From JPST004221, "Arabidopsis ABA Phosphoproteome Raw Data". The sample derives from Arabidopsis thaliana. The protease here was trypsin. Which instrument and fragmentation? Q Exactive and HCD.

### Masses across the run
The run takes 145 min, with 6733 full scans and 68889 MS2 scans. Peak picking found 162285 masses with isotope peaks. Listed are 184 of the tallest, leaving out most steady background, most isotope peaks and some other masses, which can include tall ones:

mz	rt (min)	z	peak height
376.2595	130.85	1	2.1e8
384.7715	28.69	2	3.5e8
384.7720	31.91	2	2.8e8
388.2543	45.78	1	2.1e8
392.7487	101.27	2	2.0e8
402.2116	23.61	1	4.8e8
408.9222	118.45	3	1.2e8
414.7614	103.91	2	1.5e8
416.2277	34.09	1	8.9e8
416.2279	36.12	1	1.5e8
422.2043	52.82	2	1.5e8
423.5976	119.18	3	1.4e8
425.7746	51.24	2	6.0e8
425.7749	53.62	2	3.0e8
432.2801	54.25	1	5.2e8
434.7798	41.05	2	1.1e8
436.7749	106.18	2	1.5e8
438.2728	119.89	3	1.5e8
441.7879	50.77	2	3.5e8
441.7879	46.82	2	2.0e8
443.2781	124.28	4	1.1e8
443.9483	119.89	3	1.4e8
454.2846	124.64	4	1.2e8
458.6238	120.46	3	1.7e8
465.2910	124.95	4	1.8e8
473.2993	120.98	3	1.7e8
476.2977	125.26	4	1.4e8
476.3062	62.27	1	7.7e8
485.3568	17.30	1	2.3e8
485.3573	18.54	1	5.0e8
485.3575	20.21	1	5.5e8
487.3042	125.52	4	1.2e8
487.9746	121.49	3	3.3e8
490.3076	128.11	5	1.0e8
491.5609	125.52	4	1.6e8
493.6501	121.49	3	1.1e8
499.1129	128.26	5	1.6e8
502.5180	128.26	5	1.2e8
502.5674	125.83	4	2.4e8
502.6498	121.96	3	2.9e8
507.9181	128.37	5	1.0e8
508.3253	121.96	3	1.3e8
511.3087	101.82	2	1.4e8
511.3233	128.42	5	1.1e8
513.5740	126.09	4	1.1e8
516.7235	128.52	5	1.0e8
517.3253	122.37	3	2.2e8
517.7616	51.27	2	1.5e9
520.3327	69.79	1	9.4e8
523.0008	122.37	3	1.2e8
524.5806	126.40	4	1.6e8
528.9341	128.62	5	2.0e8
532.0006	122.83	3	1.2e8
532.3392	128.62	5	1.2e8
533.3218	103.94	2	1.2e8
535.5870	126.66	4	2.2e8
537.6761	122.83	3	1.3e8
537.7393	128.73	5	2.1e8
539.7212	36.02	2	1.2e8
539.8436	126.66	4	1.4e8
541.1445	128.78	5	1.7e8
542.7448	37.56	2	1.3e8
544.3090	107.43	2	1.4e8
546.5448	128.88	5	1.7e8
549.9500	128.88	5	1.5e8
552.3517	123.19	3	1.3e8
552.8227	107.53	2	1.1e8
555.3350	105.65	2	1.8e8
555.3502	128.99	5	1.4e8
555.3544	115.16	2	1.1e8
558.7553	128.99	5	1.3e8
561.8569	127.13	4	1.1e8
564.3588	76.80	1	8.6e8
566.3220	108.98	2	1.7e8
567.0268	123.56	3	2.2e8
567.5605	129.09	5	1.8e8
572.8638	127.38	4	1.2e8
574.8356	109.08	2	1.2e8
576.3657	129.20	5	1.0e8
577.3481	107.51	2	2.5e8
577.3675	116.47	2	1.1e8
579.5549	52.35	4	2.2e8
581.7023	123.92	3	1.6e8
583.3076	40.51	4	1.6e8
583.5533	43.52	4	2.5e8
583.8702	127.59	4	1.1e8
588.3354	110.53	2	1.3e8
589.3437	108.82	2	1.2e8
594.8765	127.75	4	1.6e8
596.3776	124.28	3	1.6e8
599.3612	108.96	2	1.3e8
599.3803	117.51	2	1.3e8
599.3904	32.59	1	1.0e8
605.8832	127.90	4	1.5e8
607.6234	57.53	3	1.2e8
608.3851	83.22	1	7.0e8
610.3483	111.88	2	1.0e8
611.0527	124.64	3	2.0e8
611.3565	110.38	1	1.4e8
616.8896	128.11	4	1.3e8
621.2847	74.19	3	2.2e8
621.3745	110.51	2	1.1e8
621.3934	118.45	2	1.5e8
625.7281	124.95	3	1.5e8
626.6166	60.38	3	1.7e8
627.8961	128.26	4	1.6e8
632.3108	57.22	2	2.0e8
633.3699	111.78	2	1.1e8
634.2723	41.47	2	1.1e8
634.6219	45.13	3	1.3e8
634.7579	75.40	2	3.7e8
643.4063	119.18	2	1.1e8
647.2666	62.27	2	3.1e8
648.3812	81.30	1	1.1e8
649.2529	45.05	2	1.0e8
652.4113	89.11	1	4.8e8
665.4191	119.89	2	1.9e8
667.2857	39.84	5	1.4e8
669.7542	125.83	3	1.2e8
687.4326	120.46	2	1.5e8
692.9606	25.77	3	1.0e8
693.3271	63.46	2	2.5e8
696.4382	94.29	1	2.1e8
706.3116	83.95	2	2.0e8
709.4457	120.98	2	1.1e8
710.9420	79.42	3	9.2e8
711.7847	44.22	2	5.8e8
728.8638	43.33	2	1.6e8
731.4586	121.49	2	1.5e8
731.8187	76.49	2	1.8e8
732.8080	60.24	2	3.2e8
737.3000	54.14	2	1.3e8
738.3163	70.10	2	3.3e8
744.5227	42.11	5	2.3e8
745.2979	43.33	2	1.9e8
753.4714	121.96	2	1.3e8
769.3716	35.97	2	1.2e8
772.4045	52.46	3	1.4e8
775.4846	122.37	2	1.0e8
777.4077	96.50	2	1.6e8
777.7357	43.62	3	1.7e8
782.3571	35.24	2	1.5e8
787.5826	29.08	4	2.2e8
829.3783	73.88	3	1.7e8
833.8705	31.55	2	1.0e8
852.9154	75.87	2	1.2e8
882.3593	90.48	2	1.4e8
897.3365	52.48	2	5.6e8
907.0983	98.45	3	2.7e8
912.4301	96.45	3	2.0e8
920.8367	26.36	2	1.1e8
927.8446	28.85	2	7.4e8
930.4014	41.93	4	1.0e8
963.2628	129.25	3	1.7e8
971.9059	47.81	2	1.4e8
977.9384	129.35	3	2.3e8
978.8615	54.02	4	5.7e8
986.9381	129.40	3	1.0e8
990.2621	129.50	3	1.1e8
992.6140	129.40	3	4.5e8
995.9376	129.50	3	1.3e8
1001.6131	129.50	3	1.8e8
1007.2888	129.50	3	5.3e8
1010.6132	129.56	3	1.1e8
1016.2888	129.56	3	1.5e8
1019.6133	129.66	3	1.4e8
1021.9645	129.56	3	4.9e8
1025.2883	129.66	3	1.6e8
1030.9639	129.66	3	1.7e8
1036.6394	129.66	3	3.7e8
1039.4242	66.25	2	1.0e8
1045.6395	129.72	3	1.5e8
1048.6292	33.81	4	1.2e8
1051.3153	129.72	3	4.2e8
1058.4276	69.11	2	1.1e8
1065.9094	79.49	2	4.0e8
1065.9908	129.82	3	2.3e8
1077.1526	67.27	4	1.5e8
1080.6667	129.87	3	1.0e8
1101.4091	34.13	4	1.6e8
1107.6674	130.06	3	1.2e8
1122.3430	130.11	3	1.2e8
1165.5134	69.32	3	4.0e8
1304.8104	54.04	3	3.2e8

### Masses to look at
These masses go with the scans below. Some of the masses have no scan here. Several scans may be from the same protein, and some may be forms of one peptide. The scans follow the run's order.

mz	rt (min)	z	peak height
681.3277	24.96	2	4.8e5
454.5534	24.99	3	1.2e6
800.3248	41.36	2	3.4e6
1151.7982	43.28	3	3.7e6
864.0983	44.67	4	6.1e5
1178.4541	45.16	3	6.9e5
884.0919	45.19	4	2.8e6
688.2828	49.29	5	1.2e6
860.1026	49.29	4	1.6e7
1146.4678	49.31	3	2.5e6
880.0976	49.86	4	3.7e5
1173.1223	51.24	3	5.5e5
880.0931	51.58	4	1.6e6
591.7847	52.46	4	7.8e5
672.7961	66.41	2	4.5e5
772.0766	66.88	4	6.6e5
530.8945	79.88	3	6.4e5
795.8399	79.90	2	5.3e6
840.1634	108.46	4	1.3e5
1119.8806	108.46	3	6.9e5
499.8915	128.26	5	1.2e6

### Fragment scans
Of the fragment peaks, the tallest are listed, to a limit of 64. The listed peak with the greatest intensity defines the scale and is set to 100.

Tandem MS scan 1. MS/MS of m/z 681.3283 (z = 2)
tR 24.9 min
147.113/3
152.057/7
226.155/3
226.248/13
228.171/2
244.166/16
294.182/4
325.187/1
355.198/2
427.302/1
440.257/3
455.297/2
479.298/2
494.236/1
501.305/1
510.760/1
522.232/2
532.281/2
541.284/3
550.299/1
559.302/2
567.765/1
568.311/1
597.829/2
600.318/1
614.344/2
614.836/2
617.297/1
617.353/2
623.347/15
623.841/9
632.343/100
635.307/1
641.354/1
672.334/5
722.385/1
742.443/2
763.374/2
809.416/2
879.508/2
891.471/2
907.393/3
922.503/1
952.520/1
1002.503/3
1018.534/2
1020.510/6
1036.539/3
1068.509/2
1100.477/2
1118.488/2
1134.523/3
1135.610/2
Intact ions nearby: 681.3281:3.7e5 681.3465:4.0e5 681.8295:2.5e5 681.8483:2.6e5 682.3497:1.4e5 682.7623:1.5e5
What it could be:
  S(ph)LSDHIQKEPK	strong, 90%
  SLS(ph)DHIQKEPK	very weak, 5%
The peaks do not settle the modification site.
From: Similarity to heat shock protein (Q9FND5)
Peaks accounted for (first sequence):
m/z 147.113: y1
m/z 244.166: y2
m/z 501.305: y4
m/z 742.443: y6
m/z 879.508: y7
m/z 440.257: y7++
m/z 541.284: y9++
m/z 597.829: y10++
m/z 1118.488: b9
m/z 226.155: y2-H2O
m/z 355.198: y3-H2O
m/z 532.281: y9-H2O++
m/z 522.232: b5-H3PO4
m/z 763.374: b7-H3PO4
m/z 891.471: b8-H3PO4
m/z 1020.510: b9-H3PO4
m/z 1100.477: b9-H2O
m/z 510.760: b9-H3PO4++
m/z 632.343: precursor-H3PO4++
m/z 494.236: internal DHIQ

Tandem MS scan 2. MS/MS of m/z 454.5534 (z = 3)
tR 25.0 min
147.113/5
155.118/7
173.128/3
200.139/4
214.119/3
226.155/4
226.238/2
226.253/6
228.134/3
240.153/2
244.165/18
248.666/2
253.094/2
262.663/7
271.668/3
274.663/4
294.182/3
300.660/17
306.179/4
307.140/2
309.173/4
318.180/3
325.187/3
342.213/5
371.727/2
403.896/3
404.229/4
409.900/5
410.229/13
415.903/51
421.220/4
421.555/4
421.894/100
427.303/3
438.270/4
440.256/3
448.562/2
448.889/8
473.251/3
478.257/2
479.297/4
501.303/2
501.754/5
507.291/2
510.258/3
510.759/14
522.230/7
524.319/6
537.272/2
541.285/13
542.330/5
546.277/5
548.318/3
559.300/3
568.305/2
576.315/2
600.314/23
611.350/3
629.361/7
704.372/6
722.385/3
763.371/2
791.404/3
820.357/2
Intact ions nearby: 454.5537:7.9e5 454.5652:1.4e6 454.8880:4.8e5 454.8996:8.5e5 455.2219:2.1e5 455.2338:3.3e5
The same neutral mass as scan 1, in a different charge state and at about the same time. The peaks in common include that scan's y1, y2, y4, y7++ and y9++.
What it could be:
  S(ph)LSDHIQKEPK	very strong, 99%
From: Similarity to heat shock protein (Q9FND5)
Peaks accounted for:
m/z 147.113: y1
m/z 244.165: y2
m/z 501.303: y4
m/z 629.361: y5
m/z 371.727: y6++
m/z 440.256: y7++
m/z 541.285: y9++
m/z 226.155: y2-H2O
m/z 611.350: y5-H2O
m/z 306.179: y5-H2O++
m/z 522.230: b5-H3PO4
m/z 763.371: b7-H3PO4
m/z 510.759: b9-H3PO4++
m/z 253.094: a2
m/z 421.894: precursor-H3PO4+++

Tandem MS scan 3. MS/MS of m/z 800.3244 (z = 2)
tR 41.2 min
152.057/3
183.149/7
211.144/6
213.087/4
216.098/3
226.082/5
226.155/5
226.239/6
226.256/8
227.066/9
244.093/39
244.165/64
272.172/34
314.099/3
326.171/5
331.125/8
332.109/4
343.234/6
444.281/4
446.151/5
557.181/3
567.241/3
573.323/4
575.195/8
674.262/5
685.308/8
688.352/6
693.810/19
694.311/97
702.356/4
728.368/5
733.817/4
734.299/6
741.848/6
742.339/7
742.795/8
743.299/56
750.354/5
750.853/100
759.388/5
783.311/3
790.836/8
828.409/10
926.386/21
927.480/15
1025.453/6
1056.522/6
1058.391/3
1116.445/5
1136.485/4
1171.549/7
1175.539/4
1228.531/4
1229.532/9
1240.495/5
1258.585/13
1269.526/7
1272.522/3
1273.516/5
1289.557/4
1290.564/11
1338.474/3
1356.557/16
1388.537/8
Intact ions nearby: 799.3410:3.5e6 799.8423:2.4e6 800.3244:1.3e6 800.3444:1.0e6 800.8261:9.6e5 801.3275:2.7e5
What it could be:
  DQSDEVS(ph)ADETVPK	very strong, 99%
From: Similarity to heat shock protein (Q9FND5)
Peaks accounted for:
m/z 244.165: y2
m/z 343.234: y3
m/z 444.281: y4
m/z 573.323: y5
m/z 688.352: y6
m/z 759.388: y7
m/z 926.386: y8
m/z 1025.453: y9
m/z 1269.526: y11
m/z 1356.557: y12
m/z 244.093: b2
m/z 331.125: b3
m/z 446.151: b4
m/z 575.195: b5
m/z 674.262: b6
m/z 226.155: y2-H2O
m/z 828.409: y8-H3PO4
m/z 927.480: y9-H3PO4
m/z 1056.522: y10-H3PO4
m/z 1136.485: y10-H2O
m/z 1171.549: y11-H3PO4
m/z 1258.585: y12-H3PO4
m/z 734.299: y13-NH3++
m/z 226.082: b2-H2O
m/z 227.066: b2-NH3
m/z 314.099: b3-NH3
m/z 557.181: b5-H2O
m/z 1058.391: b10-H3PO4
m/z 1338.474: b12-H2O
m/z 216.098: a2
m/z 332.109: internal SDE

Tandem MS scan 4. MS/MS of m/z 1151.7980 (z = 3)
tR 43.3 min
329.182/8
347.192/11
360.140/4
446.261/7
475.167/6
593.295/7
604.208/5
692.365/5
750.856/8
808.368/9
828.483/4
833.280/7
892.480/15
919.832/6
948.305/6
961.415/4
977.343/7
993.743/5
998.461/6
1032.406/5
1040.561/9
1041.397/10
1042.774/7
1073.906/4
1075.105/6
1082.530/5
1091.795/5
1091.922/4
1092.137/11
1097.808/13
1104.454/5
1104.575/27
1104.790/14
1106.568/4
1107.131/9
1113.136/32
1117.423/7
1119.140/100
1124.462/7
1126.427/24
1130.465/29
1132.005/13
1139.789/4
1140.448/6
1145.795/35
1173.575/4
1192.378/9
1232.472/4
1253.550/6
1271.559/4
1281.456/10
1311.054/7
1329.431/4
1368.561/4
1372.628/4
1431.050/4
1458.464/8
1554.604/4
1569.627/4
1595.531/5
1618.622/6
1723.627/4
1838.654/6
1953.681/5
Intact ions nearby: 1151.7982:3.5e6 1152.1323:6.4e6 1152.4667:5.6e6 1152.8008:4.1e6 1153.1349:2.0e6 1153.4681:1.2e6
What it could be:
  TEEDENDDEDHEHKDDKTS(ph)PDSIVM(ox)VEAK	very strong, 99%
From: Similarity to heat shock protein (Q9FND5)
Peaks accounted for:
m/z 347.192: y3
m/z 446.261: y4
m/z 593.295: y5
m/z 692.365: y6
m/z 892.480: y8
m/z 1271.559: y11
m/z 750.856: y13++
m/z 808.368: y14++
m/z 998.461: y17++
m/z 1253.550: y21++
m/z 1311.054: y22++
m/z 1368.561: y23++
m/z 1075.105: y27+++
m/z 360.140: b3
m/z 475.167: b4
m/z 604.208: b5
m/z 833.280: b7
m/z 948.305: b8
m/z 1192.378: b10
m/z 1329.431: b11
m/z 1458.464: b12
m/z 1595.531: b13
m/z 1723.627: b14
m/z 1838.654: b15
m/z 919.832: b15++
m/z 1953.681: b16
m/z 977.343: b16++
m/z 1041.397: b17++
m/z 1091.922: b18++
m/z 1281.456: b21++
m/z 1431.050: b24++
m/z 1618.622: b27++
m/z 329.182: y3-H2O
m/z 828.483: y8-CH4SO
m/z 1040.561: y10-CH4SO
m/z 1173.575: y11-H3PO4
m/z 1082.530: y19-H3PO4++
m/z 1126.427: b19-H3PO4++
m/z 1232.472: b21-H3PO4++
m/z 1569.627: b27-H3PO4++
m/z 1119.140: precursor-H3PO4+++
m/z 1130.465: precursor-CH4SO+++
m/z 1145.795: precursor-H2O+++

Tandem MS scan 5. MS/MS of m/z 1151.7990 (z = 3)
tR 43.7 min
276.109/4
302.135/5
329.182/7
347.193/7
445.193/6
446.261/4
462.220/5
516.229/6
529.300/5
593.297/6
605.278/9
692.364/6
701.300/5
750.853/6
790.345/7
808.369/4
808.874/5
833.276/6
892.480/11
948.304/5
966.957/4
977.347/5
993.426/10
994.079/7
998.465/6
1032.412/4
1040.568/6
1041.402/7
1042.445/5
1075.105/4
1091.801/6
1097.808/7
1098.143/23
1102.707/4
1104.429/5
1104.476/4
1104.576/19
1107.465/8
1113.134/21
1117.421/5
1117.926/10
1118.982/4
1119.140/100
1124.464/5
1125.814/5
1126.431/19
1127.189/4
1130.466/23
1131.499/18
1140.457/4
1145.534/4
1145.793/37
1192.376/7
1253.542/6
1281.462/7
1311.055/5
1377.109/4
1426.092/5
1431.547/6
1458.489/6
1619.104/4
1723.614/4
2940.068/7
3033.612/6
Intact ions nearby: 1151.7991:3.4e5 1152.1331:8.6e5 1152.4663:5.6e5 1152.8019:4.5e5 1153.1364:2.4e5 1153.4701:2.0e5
Same precursor as scan 4 and at about the same time. The peaks in common include scan 4's y6, y8, y13++, y14++, y17++, y21++, y22++ and y27+++.
What it could be:
  TEEDENDDEDHEHKDDKTS(ph)PDSIVM(ox)VEAK	strong, 95%
  TEEDENDDEDHEHKDDKT(ph)SPDSIVM(ox)VEAK	very weak, 5%
The peaks do not settle the modification site.
From: Similarity to heat shock protein (Q9FND5)
Peaks accounted for (first sequence):
m/z 347.193: y3
m/z 446.261: y4
m/z 593.297: y5
m/z 692.364: y6
m/z 892.480: y8
m/z 750.853: y13++
m/z 808.369: y14++
m/z 998.465: y17++
m/z 1131.499: y19++
m/z 1253.542: y21++
m/z 1311.055: y22++
m/z 1075.105: y27+++
m/z 833.276: b7
m/z 948.304: b8
m/z 1192.376: b10
m/z 1458.489: b12
m/z 1723.614: b14
m/z 977.347: b16++
m/z 1041.402: b17++
m/z 1281.462: b21++
m/z 329.182: y3-H2O
m/z 529.300: y5-CH4SO
m/z 1040.568: y10-CH4SO
m/z 1126.431: b19-H3PO4++
m/z 1119.140: precursor-H3PO4+++
m/z 1130.466: precursor-CH4SO+++
m/z 1145.793: precursor-H2O+++
m/z 808.874: y14++ isotope

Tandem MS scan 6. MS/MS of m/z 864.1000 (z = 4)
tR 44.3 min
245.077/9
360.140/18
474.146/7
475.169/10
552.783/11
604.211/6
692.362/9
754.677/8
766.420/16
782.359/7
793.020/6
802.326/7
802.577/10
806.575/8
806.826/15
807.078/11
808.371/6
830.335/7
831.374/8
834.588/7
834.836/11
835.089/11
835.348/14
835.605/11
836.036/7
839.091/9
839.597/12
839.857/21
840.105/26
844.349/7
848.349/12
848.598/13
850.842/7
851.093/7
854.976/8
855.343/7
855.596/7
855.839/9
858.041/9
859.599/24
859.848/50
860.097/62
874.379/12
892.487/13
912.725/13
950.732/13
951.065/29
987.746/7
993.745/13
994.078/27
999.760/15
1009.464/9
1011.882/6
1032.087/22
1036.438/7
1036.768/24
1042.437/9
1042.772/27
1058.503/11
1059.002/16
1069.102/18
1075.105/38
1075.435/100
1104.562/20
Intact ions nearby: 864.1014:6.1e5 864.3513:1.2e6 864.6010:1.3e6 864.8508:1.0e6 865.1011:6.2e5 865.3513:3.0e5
Same neutral mass as scan 4, in a different charge state. The peaks in common include scan 4's b3, b4, b5, y6, y8, y14++ and y27+++.
What it could be:
  TEEDENDDEDHEHKDDKTS(ph)PDSIVM(ox)VEAK	moderate, 80%
  TEEDENDDEDHEHKDDKT(ph)SPDSIVM(ox)VEAK	very weak, 10%
The peaks do not settle the modification site.
From: Similarity to heat shock protein (Q9FND5)
Peaks accounted for (first sequence):
m/z 692.362: y6
m/z 892.487: y8
m/z 1104.562: y10
m/z 552.783: y10++
m/z 808.371: y14++
m/z 754.677: y19+++
m/z 793.020: y20+++
m/z 836.036: y21+++
m/z 874.379: y22+++
m/z 912.725: y23+++
m/z 950.732: y24+++
m/z 993.745: y25+++
m/z 1032.087: y26+++
m/z 1075.105: y27+++
m/z 806.575: y27++++
m/z 360.140: b3
m/z 475.169: b4
m/z 604.211: b5
m/z 839.597: precursor-H3PO4++++
m/z 859.599: precursor-H2O++++
m/z 859.848: precursor-NH3++++
m/z 474.146: internal DEND
m/z 806.826: y27++++ isotope
m/z 807.078: y27++++ 2nd isotope
m/z 860.097: precursor-NH3++++ isotope
m/z 951.065: y24+++ isotope
m/z 994.078: y25+++ isotope
m/z 1075.435: y27+++ isotope

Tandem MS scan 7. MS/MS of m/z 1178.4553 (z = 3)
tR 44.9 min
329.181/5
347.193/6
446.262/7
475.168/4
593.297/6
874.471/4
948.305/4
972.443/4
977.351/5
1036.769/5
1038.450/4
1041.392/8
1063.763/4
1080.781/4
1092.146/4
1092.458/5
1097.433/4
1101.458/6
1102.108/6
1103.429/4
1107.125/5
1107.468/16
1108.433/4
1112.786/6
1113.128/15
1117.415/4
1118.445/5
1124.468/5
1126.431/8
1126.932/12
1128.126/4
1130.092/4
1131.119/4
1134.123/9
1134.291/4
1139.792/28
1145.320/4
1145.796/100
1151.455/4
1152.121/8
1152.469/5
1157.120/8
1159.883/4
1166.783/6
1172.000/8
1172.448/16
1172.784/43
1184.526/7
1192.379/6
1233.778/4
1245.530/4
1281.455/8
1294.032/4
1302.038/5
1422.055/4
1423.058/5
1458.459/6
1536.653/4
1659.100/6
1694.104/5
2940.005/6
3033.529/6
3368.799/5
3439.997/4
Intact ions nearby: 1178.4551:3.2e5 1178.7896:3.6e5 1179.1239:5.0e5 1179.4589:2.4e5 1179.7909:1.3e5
Compared with scan 5, this peptide measures about 79.97 Da heavier. The peaks in common include that scan's b10, b12, b16++, b17++, b21++, y3, y4 and y5. Moved by the same mass, divided by the ion's charge: scan 5's y8 to 972.443, y17++ to 1038.450.
What it could be:
  TEEDENDDEDHEHKDDKTS(ph)PDS(ph)IVM(ox)VEAK	moderate, 80%
  TEEDENDDEDHEHKDDKT(ph)SPDS(ph)IVM(ox)VEAK	very weak, 10%
The peaks do not settle the modification site.
From: Similarity to heat shock protein (Q9FND5)
Peaks accounted for (first sequence):
m/z 347.193: y3
m/z 446.262: y4
m/z 593.297: y5
m/z 972.443: y8
m/z 1184.526: y10
m/z 1038.450: y17++
m/z 475.168: b4
m/z 948.305: b8
m/z 1192.379: b10
m/z 1458.459: b12
m/z 977.351: b16++
m/z 1041.392: b17++
m/z 1281.455: b21++
m/z 1694.104: b28++
m/z 329.181: y3-H2O
m/z 874.471: y8-H3PO4
m/z 1302.038: y22-H3PO4++
m/z 1126.431: b19-H3PO4++
m/z 1422.055: b24-H3PO4++
m/z 1145.796: precursor-H3PO4+++
m/z 1157.120: precursor-CH4SO+++
m/z 1172.448: precursor-H2O+++
m/z 1172.784: precursor-NH3+++
m/z 1126.932: b19-H3PO4++ isotope

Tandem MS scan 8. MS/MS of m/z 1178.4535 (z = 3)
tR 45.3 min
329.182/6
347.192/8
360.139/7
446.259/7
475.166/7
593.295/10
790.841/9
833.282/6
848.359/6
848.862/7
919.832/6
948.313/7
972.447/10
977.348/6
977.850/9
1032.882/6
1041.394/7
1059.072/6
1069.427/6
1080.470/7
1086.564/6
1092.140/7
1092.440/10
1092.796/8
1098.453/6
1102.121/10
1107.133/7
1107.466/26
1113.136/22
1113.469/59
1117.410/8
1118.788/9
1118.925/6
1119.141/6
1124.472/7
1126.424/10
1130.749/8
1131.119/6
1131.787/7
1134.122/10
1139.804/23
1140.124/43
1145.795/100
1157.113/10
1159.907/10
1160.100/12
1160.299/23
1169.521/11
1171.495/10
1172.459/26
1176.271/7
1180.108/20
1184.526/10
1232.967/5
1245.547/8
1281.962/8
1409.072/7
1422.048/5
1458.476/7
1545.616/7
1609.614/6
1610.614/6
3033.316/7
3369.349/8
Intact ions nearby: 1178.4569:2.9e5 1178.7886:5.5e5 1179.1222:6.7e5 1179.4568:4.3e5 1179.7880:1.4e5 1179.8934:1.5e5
Compared with scan 5, this peptide measures about 79.96 Da heavier. The peaks in common include that scan's b7, b8, b12, b16++, b17++, y3, y4 and y5. Shifted by that mass, divided by the ion's charge: that scan's y8 to 972.447, y13++ to 790.841, y14++ to 848.359, y19++ to 1171.495.
What it could be:
  TEEDENDDEDHEHKDDKTS(ph)PDS(ph)IVM(ox)VEAK	strong, 85%
  TEEDENDDEDHEHKDDKT(ph)SPDS(ph)IVM(ox)VEAK	very weak, 15%
The peaks do not settle the modification site.
From: Similarity to heat shock protein (Q9FND5)
Peaks accounted for (first sequence):
m/z 347.192: y3
m/z 446.259: y4
m/z 593.295: y5
m/z 972.447: y8
m/z 1184.526: y10
m/z 790.841: y13++
m/z 848.359: y14++
m/z 1171.495: y19++
m/z 360.139: b3
m/z 475.166: b4
m/z 833.282: b7
m/z 948.313: b8
m/z 1458.476: b12
m/z 919.832: b15++
m/z 977.348: b16++
m/z 1041.394: b17++
m/z 329.182: y3-H2O
m/z 1086.564: y10-H3PO4
m/z 1032.882: b17-NH3++
m/z 1126.424: b19-H3PO4++
m/z 1422.048: b24-H3PO4++
m/z 1609.614: b27-H3PO4++
m/z 1145.795: precursor-H3PO4+++
m/z 1157.113: precursor-CH4SO+++
m/z 1172.459: precursor-H2O+++
m/z 848.862: y14++ isotope
m/z 977.850: b16++ isotope

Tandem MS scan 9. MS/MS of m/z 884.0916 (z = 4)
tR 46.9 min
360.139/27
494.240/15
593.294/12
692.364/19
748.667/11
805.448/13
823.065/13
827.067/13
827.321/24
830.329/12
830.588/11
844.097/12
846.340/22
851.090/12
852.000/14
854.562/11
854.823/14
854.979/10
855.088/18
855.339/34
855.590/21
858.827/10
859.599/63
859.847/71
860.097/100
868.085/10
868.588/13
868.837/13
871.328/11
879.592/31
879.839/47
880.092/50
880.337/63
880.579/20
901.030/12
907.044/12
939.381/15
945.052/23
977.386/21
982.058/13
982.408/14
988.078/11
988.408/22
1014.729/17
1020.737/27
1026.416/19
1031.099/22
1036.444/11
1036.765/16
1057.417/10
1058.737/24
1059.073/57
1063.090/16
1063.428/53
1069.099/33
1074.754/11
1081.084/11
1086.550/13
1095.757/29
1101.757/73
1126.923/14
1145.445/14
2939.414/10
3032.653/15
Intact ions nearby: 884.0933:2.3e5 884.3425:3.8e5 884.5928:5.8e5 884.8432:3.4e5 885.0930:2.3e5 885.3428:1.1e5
Compared with scan 5, this peptide measures about 79.96 Da heavier. The peaks in common include that scan's y5 and y6. Shifted by that mass, divided by the ion's charge: that scan's y27+++ to 1101.757.
What it could be:
  TEEDENDDEDHEHKDDKTS(ph)PDS(ph)IVM(ox)VEAK	weak, 60%
  TEEDENDDEDHEHKDDKT(ph)SPDS(ph)IVM(ox)VEAK	very weak, 15%
  TEEDENDDEDHEHKDDKT(ph)S(ph)PDSIVM(ox)VEAK	very weak, 10%
The peaks do not settle the modification site.
From: Similarity to heat shock protein (Q9FND5)
Peaks accounted for (first sequence):
m/z 593.294: y5
m/z 692.364: y6
m/z 805.448: y7
m/z 901.030: y22+++
m/z 977.386: y24+++
m/z 1058.737: y26+++
m/z 1101.757: y27+++
m/z 858.827: y28++++
m/z 360.139: b3
m/z 1086.550: y10-H3PO4
m/z 859.599: precursor-H3PO4++++
m/z 879.592: precursor-H2O++++
m/z 879.839: precursor-NH3++++
m/z 859.847: precursor-H3PO4++++ isotope
m/z 860.097: precursor-H3PO4++++ 2nd isotope
m/z 880.092: precursor-NH3++++ isotope
m/z 880.337: precursor-NH3++++ 2nd isotope
m/z 1059.073: y26+++ isotope

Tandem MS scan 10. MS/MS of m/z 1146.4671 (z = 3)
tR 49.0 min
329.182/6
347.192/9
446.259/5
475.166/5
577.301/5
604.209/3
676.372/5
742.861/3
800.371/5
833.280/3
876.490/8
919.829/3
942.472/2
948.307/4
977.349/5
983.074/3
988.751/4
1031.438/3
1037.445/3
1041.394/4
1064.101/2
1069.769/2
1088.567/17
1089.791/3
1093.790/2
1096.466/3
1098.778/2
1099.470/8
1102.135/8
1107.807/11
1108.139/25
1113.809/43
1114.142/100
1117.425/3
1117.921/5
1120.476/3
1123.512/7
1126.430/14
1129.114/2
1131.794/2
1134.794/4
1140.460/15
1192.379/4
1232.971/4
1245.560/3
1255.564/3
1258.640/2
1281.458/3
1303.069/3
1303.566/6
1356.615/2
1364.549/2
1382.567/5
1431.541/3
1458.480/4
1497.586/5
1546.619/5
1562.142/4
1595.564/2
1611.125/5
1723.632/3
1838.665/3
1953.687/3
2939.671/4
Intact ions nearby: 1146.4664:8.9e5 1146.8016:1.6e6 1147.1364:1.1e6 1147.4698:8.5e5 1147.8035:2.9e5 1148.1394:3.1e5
Against scan 4, this peptide measures about 15.99 Da lighter. Recurring here: scan 4's b15, b15++, b16, b16++, b17++, b21++, y3 and y4. Shifted by that mass, divided by the ion's charge: that scan's y5 to 577.301, y6 to 676.372, y8 to 876.490, y11 to 1255.564, y13++ to 742.861.
What it could be:
  TEEDENDDEDHEHKDDKTS(ph)PDSIVMVEAK	very strong, 99%
From: Similarity to heat shock protein (Q9FND5)
Peaks accounted for:
m/z 347.192: y3
m/z 446.259: y4
m/z 577.301: y5
m/z 676.372: y6
m/z 876.490: y8
m/z 1088.567: y10
m/z 1255.564: y11
m/z 1356.615: y12
m/z 742.861: y13++
m/z 800.371: y14++
m/z 1123.512: y19++
m/z 1245.560: y21++
m/z 1303.069: y22++
m/z 1069.769: y27+++
m/z 475.166: b4
m/z 604.209: b5
m/z 833.280: b7
m/z 948.307: b8
m/z 1192.379: b10
m/z 1458.480: b12
m/z 1723.632: b14
m/z 1838.665: b15
m/z 919.829: b15++
m/z 1953.687: b16
m/z 977.349: b16++
m/z 1041.394: b17++
m/z 1281.458: b21++
m/z 329.182: y3-H2O
m/z 1258.640: y12-H3PO4
m/z 1126.430: b19-H3PO4++
m/z 1113.809: precursor-H3PO4+++
m/z 1140.460: precursor-H2O+++
m/z 1114.142: precursor-H3PO4+++ isotope
m/z 1303.566: y22++ isotope

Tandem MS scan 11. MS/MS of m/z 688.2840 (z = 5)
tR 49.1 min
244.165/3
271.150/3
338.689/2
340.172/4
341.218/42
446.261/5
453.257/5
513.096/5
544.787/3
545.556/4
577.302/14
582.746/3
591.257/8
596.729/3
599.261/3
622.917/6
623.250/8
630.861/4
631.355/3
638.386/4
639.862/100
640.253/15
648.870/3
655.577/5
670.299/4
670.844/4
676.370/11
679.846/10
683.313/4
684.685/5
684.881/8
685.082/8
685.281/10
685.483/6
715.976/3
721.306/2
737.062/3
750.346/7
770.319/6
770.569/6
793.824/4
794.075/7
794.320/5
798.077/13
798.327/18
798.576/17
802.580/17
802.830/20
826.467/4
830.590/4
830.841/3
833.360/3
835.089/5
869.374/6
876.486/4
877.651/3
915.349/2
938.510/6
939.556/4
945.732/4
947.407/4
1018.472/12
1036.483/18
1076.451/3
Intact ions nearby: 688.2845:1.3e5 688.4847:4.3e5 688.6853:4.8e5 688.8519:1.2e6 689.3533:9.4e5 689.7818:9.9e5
What it could be:
  TEEDENDDEDHEHKDDKTS(ph)PDSIVMVEAK	weak, 50%
  TEEDENDDEDHEHKDDKT(ph)SPDSIVMVEAK	very weak, 5%
The peaks do not settle the modification site.
From: Similarity to heat shock protein (Q9FND5), if the peptide is right
Peaks accounted for (first sequence):
m/z 446.261: y4
m/z 577.302: y5
m/z 676.370: y6
m/z 338.689: y6++
m/z 876.486: y8
m/z 544.787: y10++
m/z 670.299: y12-NH3++
m/z 684.685: precursor-H2O^5
m/z 684.881: precursor-NH3^5
m/z 685.082: precursor-NH3^5 isotope
m/z 685.281: precursor-NH3^5 2nd isotope
m/z 685.483: precursor-NH3^5 3rd isotope

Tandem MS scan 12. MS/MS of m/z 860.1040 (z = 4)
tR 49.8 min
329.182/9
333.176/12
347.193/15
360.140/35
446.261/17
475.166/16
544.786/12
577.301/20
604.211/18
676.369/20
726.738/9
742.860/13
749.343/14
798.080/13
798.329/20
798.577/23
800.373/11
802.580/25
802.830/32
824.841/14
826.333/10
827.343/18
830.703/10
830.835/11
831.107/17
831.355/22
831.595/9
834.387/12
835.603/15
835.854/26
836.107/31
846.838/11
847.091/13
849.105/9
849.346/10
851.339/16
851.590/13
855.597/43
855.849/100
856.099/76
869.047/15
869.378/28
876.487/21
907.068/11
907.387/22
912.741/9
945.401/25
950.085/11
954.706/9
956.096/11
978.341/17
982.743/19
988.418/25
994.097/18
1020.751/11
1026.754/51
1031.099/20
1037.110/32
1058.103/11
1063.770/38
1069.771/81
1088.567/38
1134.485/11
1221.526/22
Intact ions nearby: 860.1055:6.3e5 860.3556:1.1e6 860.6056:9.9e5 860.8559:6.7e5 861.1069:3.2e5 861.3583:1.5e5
The same neutral mass as scan 10, in a different charge state. Recurring here: that scan's y4, y5, y6, y8, y10, y13++, y14++ and y27+++.
What it could be:
  TEEDENDDEDHEHKDDKTS(ph)PDSIVMVEAK	strong, 90%
  TEEDENDDEDHEHKDDKT(ph)SPDSIVMVEAK	very weak, 10%
The peaks do not settle the modification site.
From: Similarity to heat shock protein (Q9FND5)
Peaks accounted for (first sequence):
m/z 347.193: y3
m/z 446.261: y4
m/z 577.301: y5
m/z 676.369: y6
m/z 876.487: y8
m/z 1088.567: y10
m/z 544.786: y10++
m/z 742.860: y13++
m/z 800.373: y14++
m/z 749.343: y19+++
m/z 830.703: y21+++
m/z 869.047: y22+++
m/z 907.387: y23+++
m/z 945.401: y24+++
m/z 988.418: y25+++
m/z 1026.754: y26+++
m/z 1069.771: y27+++
m/z 802.580: y27++++
m/z 360.140: b3
m/z 475.166: b4
m/z 604.211: b5
m/z 329.182: y3-H2O
m/z 835.603: precursor-H3PO4++++
m/z 855.597: precursor-H2O++++
m/z 855.849: precursor-NH3++++
m/z 802.830: y27++++ isotope
m/z 835.854: precursor-H3PO4++++ isotope
m/z 836.107: precursor-H3PO4++++ 2nd isotope
m/z 856.099: precursor-NH3++++ isotope
m/z 869.378: y22+++ isotope

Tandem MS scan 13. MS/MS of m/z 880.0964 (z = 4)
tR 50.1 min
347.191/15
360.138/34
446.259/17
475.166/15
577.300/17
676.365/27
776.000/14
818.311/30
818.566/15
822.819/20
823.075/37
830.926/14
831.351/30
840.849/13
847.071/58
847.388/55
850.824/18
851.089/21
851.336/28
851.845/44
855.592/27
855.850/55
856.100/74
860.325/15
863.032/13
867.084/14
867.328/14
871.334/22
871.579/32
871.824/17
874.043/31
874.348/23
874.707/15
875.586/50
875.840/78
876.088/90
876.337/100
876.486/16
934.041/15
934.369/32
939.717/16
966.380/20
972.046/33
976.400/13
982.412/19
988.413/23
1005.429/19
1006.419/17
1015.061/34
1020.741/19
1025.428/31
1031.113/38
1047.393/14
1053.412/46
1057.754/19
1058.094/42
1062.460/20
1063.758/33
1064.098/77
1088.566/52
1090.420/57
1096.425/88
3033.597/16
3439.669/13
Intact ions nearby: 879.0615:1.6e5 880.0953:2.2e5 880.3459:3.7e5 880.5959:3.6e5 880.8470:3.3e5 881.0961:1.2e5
Compared with scan 12, this peptide measures about 79.97 Da heavier. Recurring here: scan 12's b3, b4, y3, y4, y5, y6, y8 and y10. Shifted by that mass, divided by the ion's charge: scan 12's y19+++ to 776.000, y23+++ to 934.041, y24+++ to 972.046, y25+++ to 1015.061, y26+++ to 1053.412.
What it could be:
  TEEDENDDEDHEHKDDKT(ph)S(ph)PDSIVMVEAK	strong, 90%
From: Similarity to heat shock protein (Q9FND5)
Peaks accounted for:
m/z 347.191: y3
m/z 446.259: y4
m/z 577.300: y5
m/z 676.365: y6
m/z 876.486: y8
m/z 1088.566: y10
m/z 776.000: y19+++
m/z 934.041: y23+++
m/z 972.046: y24+++
m/z 1015.061: y25+++
m/z 1053.412: y26+++
m/z 1096.425: y27+++
m/z 360.138: b3
m/z 475.166: b4
m/z 831.351: y14-H2O++
m/z 855.592: precursor-H3PO4++++
m/z 875.586: precursor-H2O++++
m/z 875.840: precursor-NH3++++
m/z 855.850: precursor-H3PO4++++ isotope
m/z 856.100: precursor-H3PO4++++ 2nd isotope
m/z 876.088: precursor-NH3++++ isotope
m/z 876.337: precursor-NH3++++ 2nd isotope
m/z 934.369: y23+++ isotope

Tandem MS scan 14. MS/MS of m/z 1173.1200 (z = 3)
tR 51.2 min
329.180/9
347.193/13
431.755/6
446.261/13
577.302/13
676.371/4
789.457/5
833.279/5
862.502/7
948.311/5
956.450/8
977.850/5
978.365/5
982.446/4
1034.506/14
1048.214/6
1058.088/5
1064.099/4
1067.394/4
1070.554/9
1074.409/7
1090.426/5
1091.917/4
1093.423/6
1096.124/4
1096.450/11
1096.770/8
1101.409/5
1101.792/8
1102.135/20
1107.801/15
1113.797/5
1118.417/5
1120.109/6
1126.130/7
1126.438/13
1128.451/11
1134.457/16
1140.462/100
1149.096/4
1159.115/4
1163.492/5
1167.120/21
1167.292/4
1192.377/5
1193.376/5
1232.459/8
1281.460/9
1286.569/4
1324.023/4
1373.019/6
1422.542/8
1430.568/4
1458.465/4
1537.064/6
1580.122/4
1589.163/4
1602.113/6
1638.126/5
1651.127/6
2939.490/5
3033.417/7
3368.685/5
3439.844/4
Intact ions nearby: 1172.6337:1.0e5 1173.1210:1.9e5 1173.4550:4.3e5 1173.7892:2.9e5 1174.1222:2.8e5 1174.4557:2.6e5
The same neutral mass as scan 13, at another charge. A modification may sit on another residue here, which would move the fragments between the two sites. Recurring here: scan 13's y3, y4, y5 and y6.
What it could be:
  TEEDENDDEDHEHKDDKTS(ph)PDS(ph)IVMVEAK	strong, 90%
From: Similarity to heat shock protein (Q9FND5)
Peaks accounted for:
m/z 347.193: y3
m/z 446.261: y4
m/z 577.302: y5
m/z 676.371: y6
m/z 789.457: y7
m/z 956.450: y8
m/z 1163.492: y19++
m/z 833.279: b7
m/z 948.311: b8
m/z 1192.377: b10
m/z 1458.465: b12
m/z 1091.917: b18++
m/z 1281.460: b21++
m/z 329.180: y3-H2O
m/z 1070.554: y10-H3PO4
m/z 1126.438: b19-H3PO4++
m/z 1232.459: b21-H3PO4++
m/z 1140.462: precursor-H3PO4+++
m/z 1167.120: precursor-H2O+++
m/z 1193.376: b10 isotope

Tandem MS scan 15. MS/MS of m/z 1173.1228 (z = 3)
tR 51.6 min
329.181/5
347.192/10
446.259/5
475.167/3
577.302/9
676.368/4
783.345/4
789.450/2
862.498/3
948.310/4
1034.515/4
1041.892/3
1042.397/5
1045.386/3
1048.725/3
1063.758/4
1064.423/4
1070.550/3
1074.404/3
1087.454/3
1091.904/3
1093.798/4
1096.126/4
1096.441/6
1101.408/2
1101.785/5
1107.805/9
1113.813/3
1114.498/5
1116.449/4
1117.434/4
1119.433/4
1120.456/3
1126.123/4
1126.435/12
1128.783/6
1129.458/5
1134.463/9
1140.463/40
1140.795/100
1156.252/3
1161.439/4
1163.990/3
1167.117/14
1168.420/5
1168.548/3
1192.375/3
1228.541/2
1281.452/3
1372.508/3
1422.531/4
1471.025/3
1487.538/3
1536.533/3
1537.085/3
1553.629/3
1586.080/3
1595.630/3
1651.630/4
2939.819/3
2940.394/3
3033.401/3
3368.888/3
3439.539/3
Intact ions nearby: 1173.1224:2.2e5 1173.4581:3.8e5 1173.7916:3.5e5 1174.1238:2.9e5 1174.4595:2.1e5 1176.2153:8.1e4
The same precursor as scan 14 and at about the same time. The peaks in common include that scan's b10, b18++, b21++, y3, y4, y5, y6 and y7.
What it could be:
  TEEDENDDEDHEHKDDKTS(ph)PDS(ph)IVMVEAK	strong, 85%
From: Similarity to heat shock protein (Q9FND5)
Peaks accounted for:
m/z 347.192: y3
m/z 446.259: y4
m/z 577.302: y5
m/z 676.368: y6
m/z 789.450: y7
m/z 475.167: b4
m/z 948.310: b8
m/z 1192.375: b10
m/z 1091.904: b18++
m/z 1281.452: b21++
m/z 1471.025: b24++
m/z 1536.533: b25++
m/z 1586.080: b26++
m/z 329.181: y3-H2O
m/z 1070.550: y10-H3PO4
m/z 1114.498: y19-H3PO4++
m/z 1126.435: b19-H3PO4++
m/z 1372.508: b23-H3PO4++
m/z 1487.538: b25-H3PO4++
m/z 1537.085: b26-H3PO4++
m/z 1140.463: precursor-H3PO4+++
m/z 1167.117: precursor-H2O+++
m/z 1140.795: precursor-H3PO4+++ isotope

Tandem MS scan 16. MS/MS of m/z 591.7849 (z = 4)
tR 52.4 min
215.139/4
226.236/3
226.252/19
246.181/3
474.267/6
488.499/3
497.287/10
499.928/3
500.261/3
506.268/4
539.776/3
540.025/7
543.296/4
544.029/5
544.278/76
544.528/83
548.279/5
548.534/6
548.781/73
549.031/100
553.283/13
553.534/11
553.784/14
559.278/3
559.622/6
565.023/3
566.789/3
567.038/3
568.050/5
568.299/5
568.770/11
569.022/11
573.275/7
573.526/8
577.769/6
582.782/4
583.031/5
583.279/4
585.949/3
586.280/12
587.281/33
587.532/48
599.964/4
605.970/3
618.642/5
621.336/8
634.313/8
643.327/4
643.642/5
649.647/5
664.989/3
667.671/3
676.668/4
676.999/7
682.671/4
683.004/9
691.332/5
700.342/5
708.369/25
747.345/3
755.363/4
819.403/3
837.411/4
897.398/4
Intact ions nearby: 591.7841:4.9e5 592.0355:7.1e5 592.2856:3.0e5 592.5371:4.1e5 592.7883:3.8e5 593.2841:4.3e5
What it could be:
  EEIREEEKEINQESFNNVK	strong, 90%
From: Similarity to heat shock protein (Q9FND5)
Peaks accounted for:
m/z 246.181: y2
m/z 474.267: y4
m/z 621.336: y5
m/z 708.369: y6
m/z 837.411: y7
m/z 664.989: y16+++
m/z 700.342: b11++
m/z 819.403: y7-H2O
m/z 897.398: b7-H2O
m/z 577.769: b9-H2O++
m/z 634.313: b10-H2O++
m/z 755.363: b12-H2O++
m/z 587.281: precursor-H2O++++
m/z 587.532: precursor-NH3++++

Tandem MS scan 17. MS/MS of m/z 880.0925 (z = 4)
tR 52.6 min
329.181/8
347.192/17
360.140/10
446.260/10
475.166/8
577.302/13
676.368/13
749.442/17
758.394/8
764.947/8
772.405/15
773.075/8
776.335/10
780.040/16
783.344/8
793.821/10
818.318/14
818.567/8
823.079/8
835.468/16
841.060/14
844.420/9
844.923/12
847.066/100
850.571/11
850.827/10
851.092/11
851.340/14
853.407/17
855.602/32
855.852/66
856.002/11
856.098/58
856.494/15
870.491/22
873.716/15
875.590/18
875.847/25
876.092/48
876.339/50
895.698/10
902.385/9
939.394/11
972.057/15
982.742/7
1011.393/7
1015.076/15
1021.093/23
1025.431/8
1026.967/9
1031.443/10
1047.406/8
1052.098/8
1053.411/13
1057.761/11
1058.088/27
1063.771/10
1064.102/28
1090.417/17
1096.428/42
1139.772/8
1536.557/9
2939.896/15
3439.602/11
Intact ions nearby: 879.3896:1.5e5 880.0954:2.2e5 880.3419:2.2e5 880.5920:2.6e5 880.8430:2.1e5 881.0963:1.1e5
Same neutral mass as scan 14, at another charge. Recurring here: that scan's y3, y4, y5 and y6.
What it could be:
  TEEDENDDEDHEHKDDKTS(ph)PDS(ph)IVMVEAK	weak, 55%
  TEEDENDDEDHEHKDDKT(ph)S(ph)PDSIVMVEAK	very weak, 20%
  TEEDENDDEDHEHKDDKT(ph)SPDS(ph)IVMVEAK	very weak, 10%
The peaks do not settle the modification site.
From: Similarity to heat shock protein (Q9FND5)
Peaks accounted for (first sequence):
m/z 347.192: y3
m/z 446.260: y4
m/z 577.302: y5
m/z 676.368: y6
m/z 895.698: y22+++
m/z 972.057: y24+++
m/z 1015.076: y25+++
m/z 1053.411: y26+++
m/z 1096.428: y27+++
m/z 360.140: b3
m/z 475.166: b4
m/z 1536.557: b25++
m/z 329.181: y3-H2O
m/z 855.602: precursor-H3PO4++++
m/z 875.590: precursor-H2O++++
m/z 875.847: precursor-NH3++++
m/z 855.852: precursor-H3PO4++++ isotope
m/z 856.098: precursor-H3PO4++++ 2nd isotope
m/z 876.092: precursor-NH3++++ isotope
m/z 876.339: precursor-NH3++++ 2nd isotope

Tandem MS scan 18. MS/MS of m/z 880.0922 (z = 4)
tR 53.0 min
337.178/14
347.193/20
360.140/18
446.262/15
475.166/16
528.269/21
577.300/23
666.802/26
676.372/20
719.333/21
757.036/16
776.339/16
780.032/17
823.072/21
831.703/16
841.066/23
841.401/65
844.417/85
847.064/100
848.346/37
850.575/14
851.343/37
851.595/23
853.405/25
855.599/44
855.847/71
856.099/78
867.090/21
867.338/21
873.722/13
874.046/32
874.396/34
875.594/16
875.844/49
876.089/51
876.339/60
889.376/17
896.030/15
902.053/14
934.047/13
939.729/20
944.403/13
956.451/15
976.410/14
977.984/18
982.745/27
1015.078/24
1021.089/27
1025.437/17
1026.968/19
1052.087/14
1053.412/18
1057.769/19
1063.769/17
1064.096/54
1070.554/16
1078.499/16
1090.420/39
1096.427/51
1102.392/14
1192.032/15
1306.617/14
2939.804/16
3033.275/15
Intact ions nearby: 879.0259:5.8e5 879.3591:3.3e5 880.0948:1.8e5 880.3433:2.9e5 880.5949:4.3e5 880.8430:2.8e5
The same neutral mass as scan 14, in a different charge state, but 2 min later. Shared peaks include that scan's y3, y4, y5, y6 and y8.
What it could be:
  TEEDENDDEDHEHKDDKTS(ph)PDS(ph)IVMVEAK	moderate, 65%
  TEEDENDDEDHEHKDDKT(ph)SPDS(ph)IVMVEAK	very weak, 20%
The peaks do not settle the modification site.
From: Similarity to heat shock protein (Q9FND5)
Peaks accounted for (first sequence):
m/z 347.193: y3
m/z 446.262: y4
m/z 577.300: y5
m/z 676.372: y6
m/z 956.451: y8
m/z 934.047: y23+++
m/z 1015.078: y25+++
m/z 1053.412: y26+++
m/z 1096.427: y27+++
m/z 360.140: b3
m/z 475.166: b4
m/z 1070.554: y10-H3PO4
m/z 855.599: precursor-H3PO4++++
m/z 875.594: precursor-H2O++++
m/z 875.844: precursor-NH3++++
m/z 855.847: precursor-H3PO4++++ isotope
m/z 856.099: precursor-H3PO4++++ 2nd isotope
m/z 876.089: precursor-NH3++++ isotope
m/z 876.339: precursor-NH3++++ 2nd isotope

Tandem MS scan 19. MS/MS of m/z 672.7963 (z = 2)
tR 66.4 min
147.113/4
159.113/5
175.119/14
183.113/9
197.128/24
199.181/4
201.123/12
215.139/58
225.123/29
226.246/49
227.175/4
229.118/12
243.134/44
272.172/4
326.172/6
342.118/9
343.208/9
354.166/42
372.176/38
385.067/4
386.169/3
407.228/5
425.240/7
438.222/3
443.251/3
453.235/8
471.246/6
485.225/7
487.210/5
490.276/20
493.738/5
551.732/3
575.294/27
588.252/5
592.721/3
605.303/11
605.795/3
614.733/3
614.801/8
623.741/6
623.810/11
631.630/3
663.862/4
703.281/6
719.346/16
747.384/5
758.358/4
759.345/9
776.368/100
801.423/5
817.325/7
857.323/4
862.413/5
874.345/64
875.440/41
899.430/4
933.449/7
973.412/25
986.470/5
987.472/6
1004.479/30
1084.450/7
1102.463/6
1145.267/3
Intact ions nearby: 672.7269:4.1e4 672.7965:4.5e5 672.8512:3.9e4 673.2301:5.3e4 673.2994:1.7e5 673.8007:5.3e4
What it could be:
  ELEVGNDFVS(ph)R	very strong, 99%
From: Similarity to heat shock protein (Q9FND5)
Peaks accounted for:
m/z 175.119: y1
m/z 342.118: y2
m/z 588.252: y4
m/z 703.281: y5
m/z 817.325: y6
m/z 874.345: y7
m/z 973.412: y8
m/z 487.210: y8++
m/z 1102.463: y9
m/z 551.732: y9++
m/z 243.134: b2
m/z 372.176: b3
m/z 471.246: b4
m/z 343.208: y3-H3PO4
m/z 490.276: y4-H3PO4
m/z 605.303: y5-H3PO4
m/z 719.346: y6-H3PO4
m/z 776.368: y7-H3PO4
m/z 857.323: y7-NH3
m/z 875.440: y8-H3PO4
m/z 438.222: y8-H3PO4++
m/z 1004.479: y9-H3PO4
m/z 1084.450: y9-H2O
m/z 225.123: b2-H2O
m/z 354.166: b3-H2O
m/z 453.235: b4-H2O
m/z 215.139: a2
m/z 443.251: a4
m/z 623.810: precursor-H3PO4++
m/z 201.123: internal EV-CO
m/z 229.118: internal EV
m/z 386.169: internal VGND

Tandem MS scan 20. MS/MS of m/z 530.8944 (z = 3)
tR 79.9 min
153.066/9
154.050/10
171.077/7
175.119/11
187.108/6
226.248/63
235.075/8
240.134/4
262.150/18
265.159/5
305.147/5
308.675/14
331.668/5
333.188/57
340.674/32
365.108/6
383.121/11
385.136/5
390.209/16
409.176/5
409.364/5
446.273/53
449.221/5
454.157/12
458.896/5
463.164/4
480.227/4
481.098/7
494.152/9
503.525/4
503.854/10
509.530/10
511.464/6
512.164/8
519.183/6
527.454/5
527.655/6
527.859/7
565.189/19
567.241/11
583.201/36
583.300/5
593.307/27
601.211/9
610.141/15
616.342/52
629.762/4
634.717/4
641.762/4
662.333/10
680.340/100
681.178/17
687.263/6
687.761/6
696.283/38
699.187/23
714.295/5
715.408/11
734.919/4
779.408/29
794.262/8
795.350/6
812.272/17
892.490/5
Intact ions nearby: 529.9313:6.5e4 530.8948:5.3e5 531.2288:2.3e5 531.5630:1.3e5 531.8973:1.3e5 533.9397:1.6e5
What it could be:
  ES(ph)SDEALVSM(ox)LASR	weak, 60%
  ESS(ph)DEALVSM(ox)LASR	weak, 40%
The peaks do not settle the modification site.
From: Similarity to heat shock protein (Q9FND5)
Peaks accounted for (first sequence):
m/z 175.119: y1
m/z 262.150: y2
m/z 333.188: y3
m/z 446.273: y4
m/z 593.307: y5
m/z 680.340: y6
m/z 340.674: y6++
m/z 779.408: y7
m/z 390.209: y7++
m/z 892.490: y8
m/z 699.187: b6
m/z 812.272: b7
m/z 616.342: y6-CH4SO
m/z 662.333: y6-H2O
m/z 308.675: y6-CH4SO++
m/z 331.668: y6-H2O++
m/z 715.408: y7-CH4SO
m/z 481.098: b4-H2O
m/z 610.141: b5-H2O
m/z 601.211: b6-H3PO4
m/z 681.178: b6-H2O
m/z 714.295: b7-H3PO4
m/z 794.262: b7-H2O
m/z 187.108: internal VS
m/z 235.075: internal SM(ox)

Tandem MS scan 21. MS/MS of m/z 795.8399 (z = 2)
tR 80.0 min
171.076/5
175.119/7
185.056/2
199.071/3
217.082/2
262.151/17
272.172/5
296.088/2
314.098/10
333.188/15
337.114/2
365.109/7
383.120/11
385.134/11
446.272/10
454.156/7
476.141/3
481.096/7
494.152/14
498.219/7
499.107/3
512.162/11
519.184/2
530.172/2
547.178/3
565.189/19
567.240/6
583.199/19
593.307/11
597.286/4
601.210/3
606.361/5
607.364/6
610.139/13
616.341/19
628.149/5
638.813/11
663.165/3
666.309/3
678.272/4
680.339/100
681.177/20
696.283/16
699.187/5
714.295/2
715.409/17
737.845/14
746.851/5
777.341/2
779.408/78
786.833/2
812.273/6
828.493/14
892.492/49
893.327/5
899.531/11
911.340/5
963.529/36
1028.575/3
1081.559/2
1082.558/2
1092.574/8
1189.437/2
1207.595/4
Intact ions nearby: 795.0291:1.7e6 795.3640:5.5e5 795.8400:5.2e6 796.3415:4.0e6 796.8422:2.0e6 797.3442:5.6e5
What it could be:
  ESS(ph)DEALVSM(ox)LASR	strong, 95%
From: Similarity to heat shock protein (Q9FND5)
Peaks accounted for:
m/z 175.119: y1
m/z 262.151: y2
m/z 333.188: y3
m/z 446.272: y4
m/z 593.307: y5
m/z 680.339: y6
m/z 779.408: y7
m/z 892.492: y8
m/z 963.529: y9
m/z 1092.574: y10
m/z 1207.595: y11
m/z 217.082: b2
m/z 499.107: b4
m/z 628.149: b5
m/z 699.187: b6
m/z 812.273: b7
m/z 911.340: b8
m/z 616.341: y6-CH4SO
m/z 715.409: y7-CH4SO
m/z 828.493: y8-CH4SO
m/z 899.531: y9-CH4SO
m/z 1028.575: y10-CH4SO
m/z 638.813: y12-H3PO4++
m/z 199.071: b2-H2O
m/z 481.096: b4-H2O
m/z 530.172: b5-H3PO4
m/z 610.139: b5-H2O
m/z 601.210: b6-H3PO4
m/z 681.177: b6-H2O
m/z 714.295: b7-H3PO4
m/z 893.327: b8-H2O
m/z 746.851: precursor-H3PO4++
m/z 786.833: precursor-H2O++

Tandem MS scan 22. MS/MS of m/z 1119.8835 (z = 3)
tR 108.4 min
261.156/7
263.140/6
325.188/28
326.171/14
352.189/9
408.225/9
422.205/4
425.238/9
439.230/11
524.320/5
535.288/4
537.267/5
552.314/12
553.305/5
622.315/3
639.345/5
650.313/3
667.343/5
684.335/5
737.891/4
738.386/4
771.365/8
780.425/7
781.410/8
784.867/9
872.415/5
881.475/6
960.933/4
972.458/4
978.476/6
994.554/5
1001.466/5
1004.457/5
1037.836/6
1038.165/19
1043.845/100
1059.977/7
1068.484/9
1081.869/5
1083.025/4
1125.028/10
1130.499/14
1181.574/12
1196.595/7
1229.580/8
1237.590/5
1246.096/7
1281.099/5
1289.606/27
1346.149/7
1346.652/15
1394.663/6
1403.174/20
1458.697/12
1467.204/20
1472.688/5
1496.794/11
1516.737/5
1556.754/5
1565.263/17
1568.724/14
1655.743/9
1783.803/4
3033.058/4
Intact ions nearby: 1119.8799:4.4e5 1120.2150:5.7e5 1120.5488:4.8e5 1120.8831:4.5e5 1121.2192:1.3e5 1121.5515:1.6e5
What it could be:
  DLPVQNLSELIQSHQSPNQVEETSFEFNK	very strong, 99%
From: Similarity to heat shock protein (Q9FND5)
Peaks accounted for:
m/z 261.156: y2
m/z 408.225: y3
m/z 537.267: y4
m/z 684.335: y5
m/z 771.365: y6
m/z 872.415: y7
m/z 1001.466: y8
m/z 1130.499: y9
m/z 1229.580: y10
m/z 1568.724: y13
m/z 784.867: y13++
m/z 1655.743: y14
m/z 1783.803: y15
m/z 960.933: y16++
m/z 1004.457: y17++
m/z 1068.484: y18++
m/z 1125.028: y19++
m/z 1181.574: y20++
m/z 1246.096: y21++
m/z 1289.606: y22++
m/z 1346.149: y23++
m/z 1403.174: y24++
m/z 1467.204: y25++
m/z 1516.737: y26++
m/z 1565.263: y27++
m/z 1043.845: y27+++
m/z 326.171: b3
m/z 425.238: b4
m/z 553.305: b5
m/z 667.343: b6
m/z 780.425: b7
m/z 1059.977: y18-NH3++
m/z 1237.590: y21-NH3++
m/z 1281.099: y22-NH3++
m/z 1394.663: y24-NH3++
m/z 1458.697: y25-NH3++
m/z 1556.754: y27-NH3++
m/z 535.288: b5-H2O
m/z 650.313: b6-NH3
m/z 639.345: a6
m/z 325.188: internal PVQ
m/z 439.230: internal PVQN
m/z 552.314: internal PVQNL
m/z 1346.652: y23++ isotope

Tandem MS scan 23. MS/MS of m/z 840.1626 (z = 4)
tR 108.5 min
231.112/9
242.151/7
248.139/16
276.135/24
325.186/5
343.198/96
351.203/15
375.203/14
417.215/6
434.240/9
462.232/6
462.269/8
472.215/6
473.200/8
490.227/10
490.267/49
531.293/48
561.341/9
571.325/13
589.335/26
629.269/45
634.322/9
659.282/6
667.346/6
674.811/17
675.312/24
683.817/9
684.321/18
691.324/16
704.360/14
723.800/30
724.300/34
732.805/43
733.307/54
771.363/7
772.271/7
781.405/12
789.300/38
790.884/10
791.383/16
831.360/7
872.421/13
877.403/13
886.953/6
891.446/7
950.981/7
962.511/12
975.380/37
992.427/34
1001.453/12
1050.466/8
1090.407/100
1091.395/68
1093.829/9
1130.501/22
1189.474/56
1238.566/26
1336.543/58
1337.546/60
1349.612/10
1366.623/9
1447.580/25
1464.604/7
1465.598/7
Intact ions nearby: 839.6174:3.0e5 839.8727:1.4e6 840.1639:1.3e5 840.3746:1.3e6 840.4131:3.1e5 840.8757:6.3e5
Same neutral mass as scan 22, in a different charge state and at about the same time. Shared peaks include that scan's b6, y6, y7, y8 and y9.
What it could be:
  DLPVQNLSELIQSHQSPNQVEETSFEFNK	weak, 60%
From: Similarity to heat shock protein (Q9FND5), if the peptide is right
Peaks accounted for:
m/z 771.363: y6
m/z 872.421: y7
m/z 1001.453: y8
m/z 1130.501: y9
m/z 667.346: b6
m/z 886.953: b16-NH3++

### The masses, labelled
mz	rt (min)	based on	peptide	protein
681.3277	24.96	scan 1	S(ph)LSDHIQKEPK (site uncertain)	Similarity to heat shock protein (Q9FND5)
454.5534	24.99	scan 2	S(ph)LSDHIQKEPK	Similarity to heat shock protein (Q9FND5)
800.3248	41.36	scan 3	DQSDEVS(ph)ADETVPK	Similarity to heat shock protein (Q9FND5)
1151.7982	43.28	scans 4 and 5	TEEDENDDEDHEHKDDKTS(ph)PDSIVM(ox)VEAK	Similarity to heat shock protein (Q9FND5)
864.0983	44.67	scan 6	TEEDENDDEDHEHKDDKTS(ph)PDSIVM(ox)VEAK (site uncertain)	Similarity to heat shock protein (Q9FND5)
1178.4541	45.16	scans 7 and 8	TEEDENDDEDHEHKDDKTS(ph)PDS(ph)IVM(ox)VEAK (site uncertain)	Similarity to heat shock protein (Q9FND5)
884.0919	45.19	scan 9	TEEDENDDEDHEHKDDKTS(ph)PDS(ph)IVM(ox)VEAK (site uncertain)	Similarity to heat shock protein (Q9FND5)
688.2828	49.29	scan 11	TEEDENDDEDHEHKDDKTS(ph)PDSIVMVEAK (only a guess)	Similarity to heat shock protein (Q9FND5), if the peptide is right
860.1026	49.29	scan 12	TEEDENDDEDHEHKDDKTS(ph)PDSIVMVEAK (site uncertain)	Similarity to heat shock protein (Q9FND5)
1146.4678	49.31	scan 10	TEEDENDDEDHEHKDDKTS(ph)PDSIVMVEAK	Similarity to heat shock protein (Q9FND5)
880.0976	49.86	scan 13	TEEDENDDEDHEHKDDKT(ph)S(ph)PDSIVMVEAK	Similarity to heat shock protein (Q9FND5)
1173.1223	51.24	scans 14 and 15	TEEDENDDEDHEHKDDKTS(ph)PDS(ph)IVMVEAK	Similarity to heat shock protein (Q9FND5)
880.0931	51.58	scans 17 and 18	TEEDENDDEDHEHKDDKTS(ph)PDS(ph)IVMVEAK (site uncertain)	Similarity to heat shock protein (Q9FND5)
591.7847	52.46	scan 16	EEIREEEKEINQESFNNVK	Similarity to heat shock protein (Q9FND5)
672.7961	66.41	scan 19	ELEVGNDFVS(ph)R	Similarity to heat shock protein (Q9FND5)
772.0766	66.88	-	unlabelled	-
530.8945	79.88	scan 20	ES(ph)SDEALVSM(ox)LASR (site uncertain)	Similarity to heat shock protein (Q9FND5)
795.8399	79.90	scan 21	ESS(ph)DEALVSM(ox)LASR	Similarity to heat shock protein (Q9FND5)
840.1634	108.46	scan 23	DLPVQNLSELIQSHQSPNQVEETSFEFNK (uncertain)	Similarity to heat shock protein (Q9FND5), if the peptide is right
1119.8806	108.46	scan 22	DLPVQNLSELIQSHQSPNQVEETSFEFNK	Similarity to heat shock protein (Q9FND5)
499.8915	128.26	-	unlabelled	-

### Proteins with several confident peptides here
- Scans 1, 2, 3, 4, 5, 6, 7, 8, 9, 10, 12, 13, 14, 15, 16, 17, 18, 19, 20, 21 and 22: 7 peptides of Similarity to heat shock protein (Q9FND5). These scans cover residues 1918-1931, 2426-2436, 2502-2515, 2549-2577, 2715-2733 and 2823-2862 of its 2910 residues. Scans 11 and 23 may belong here too.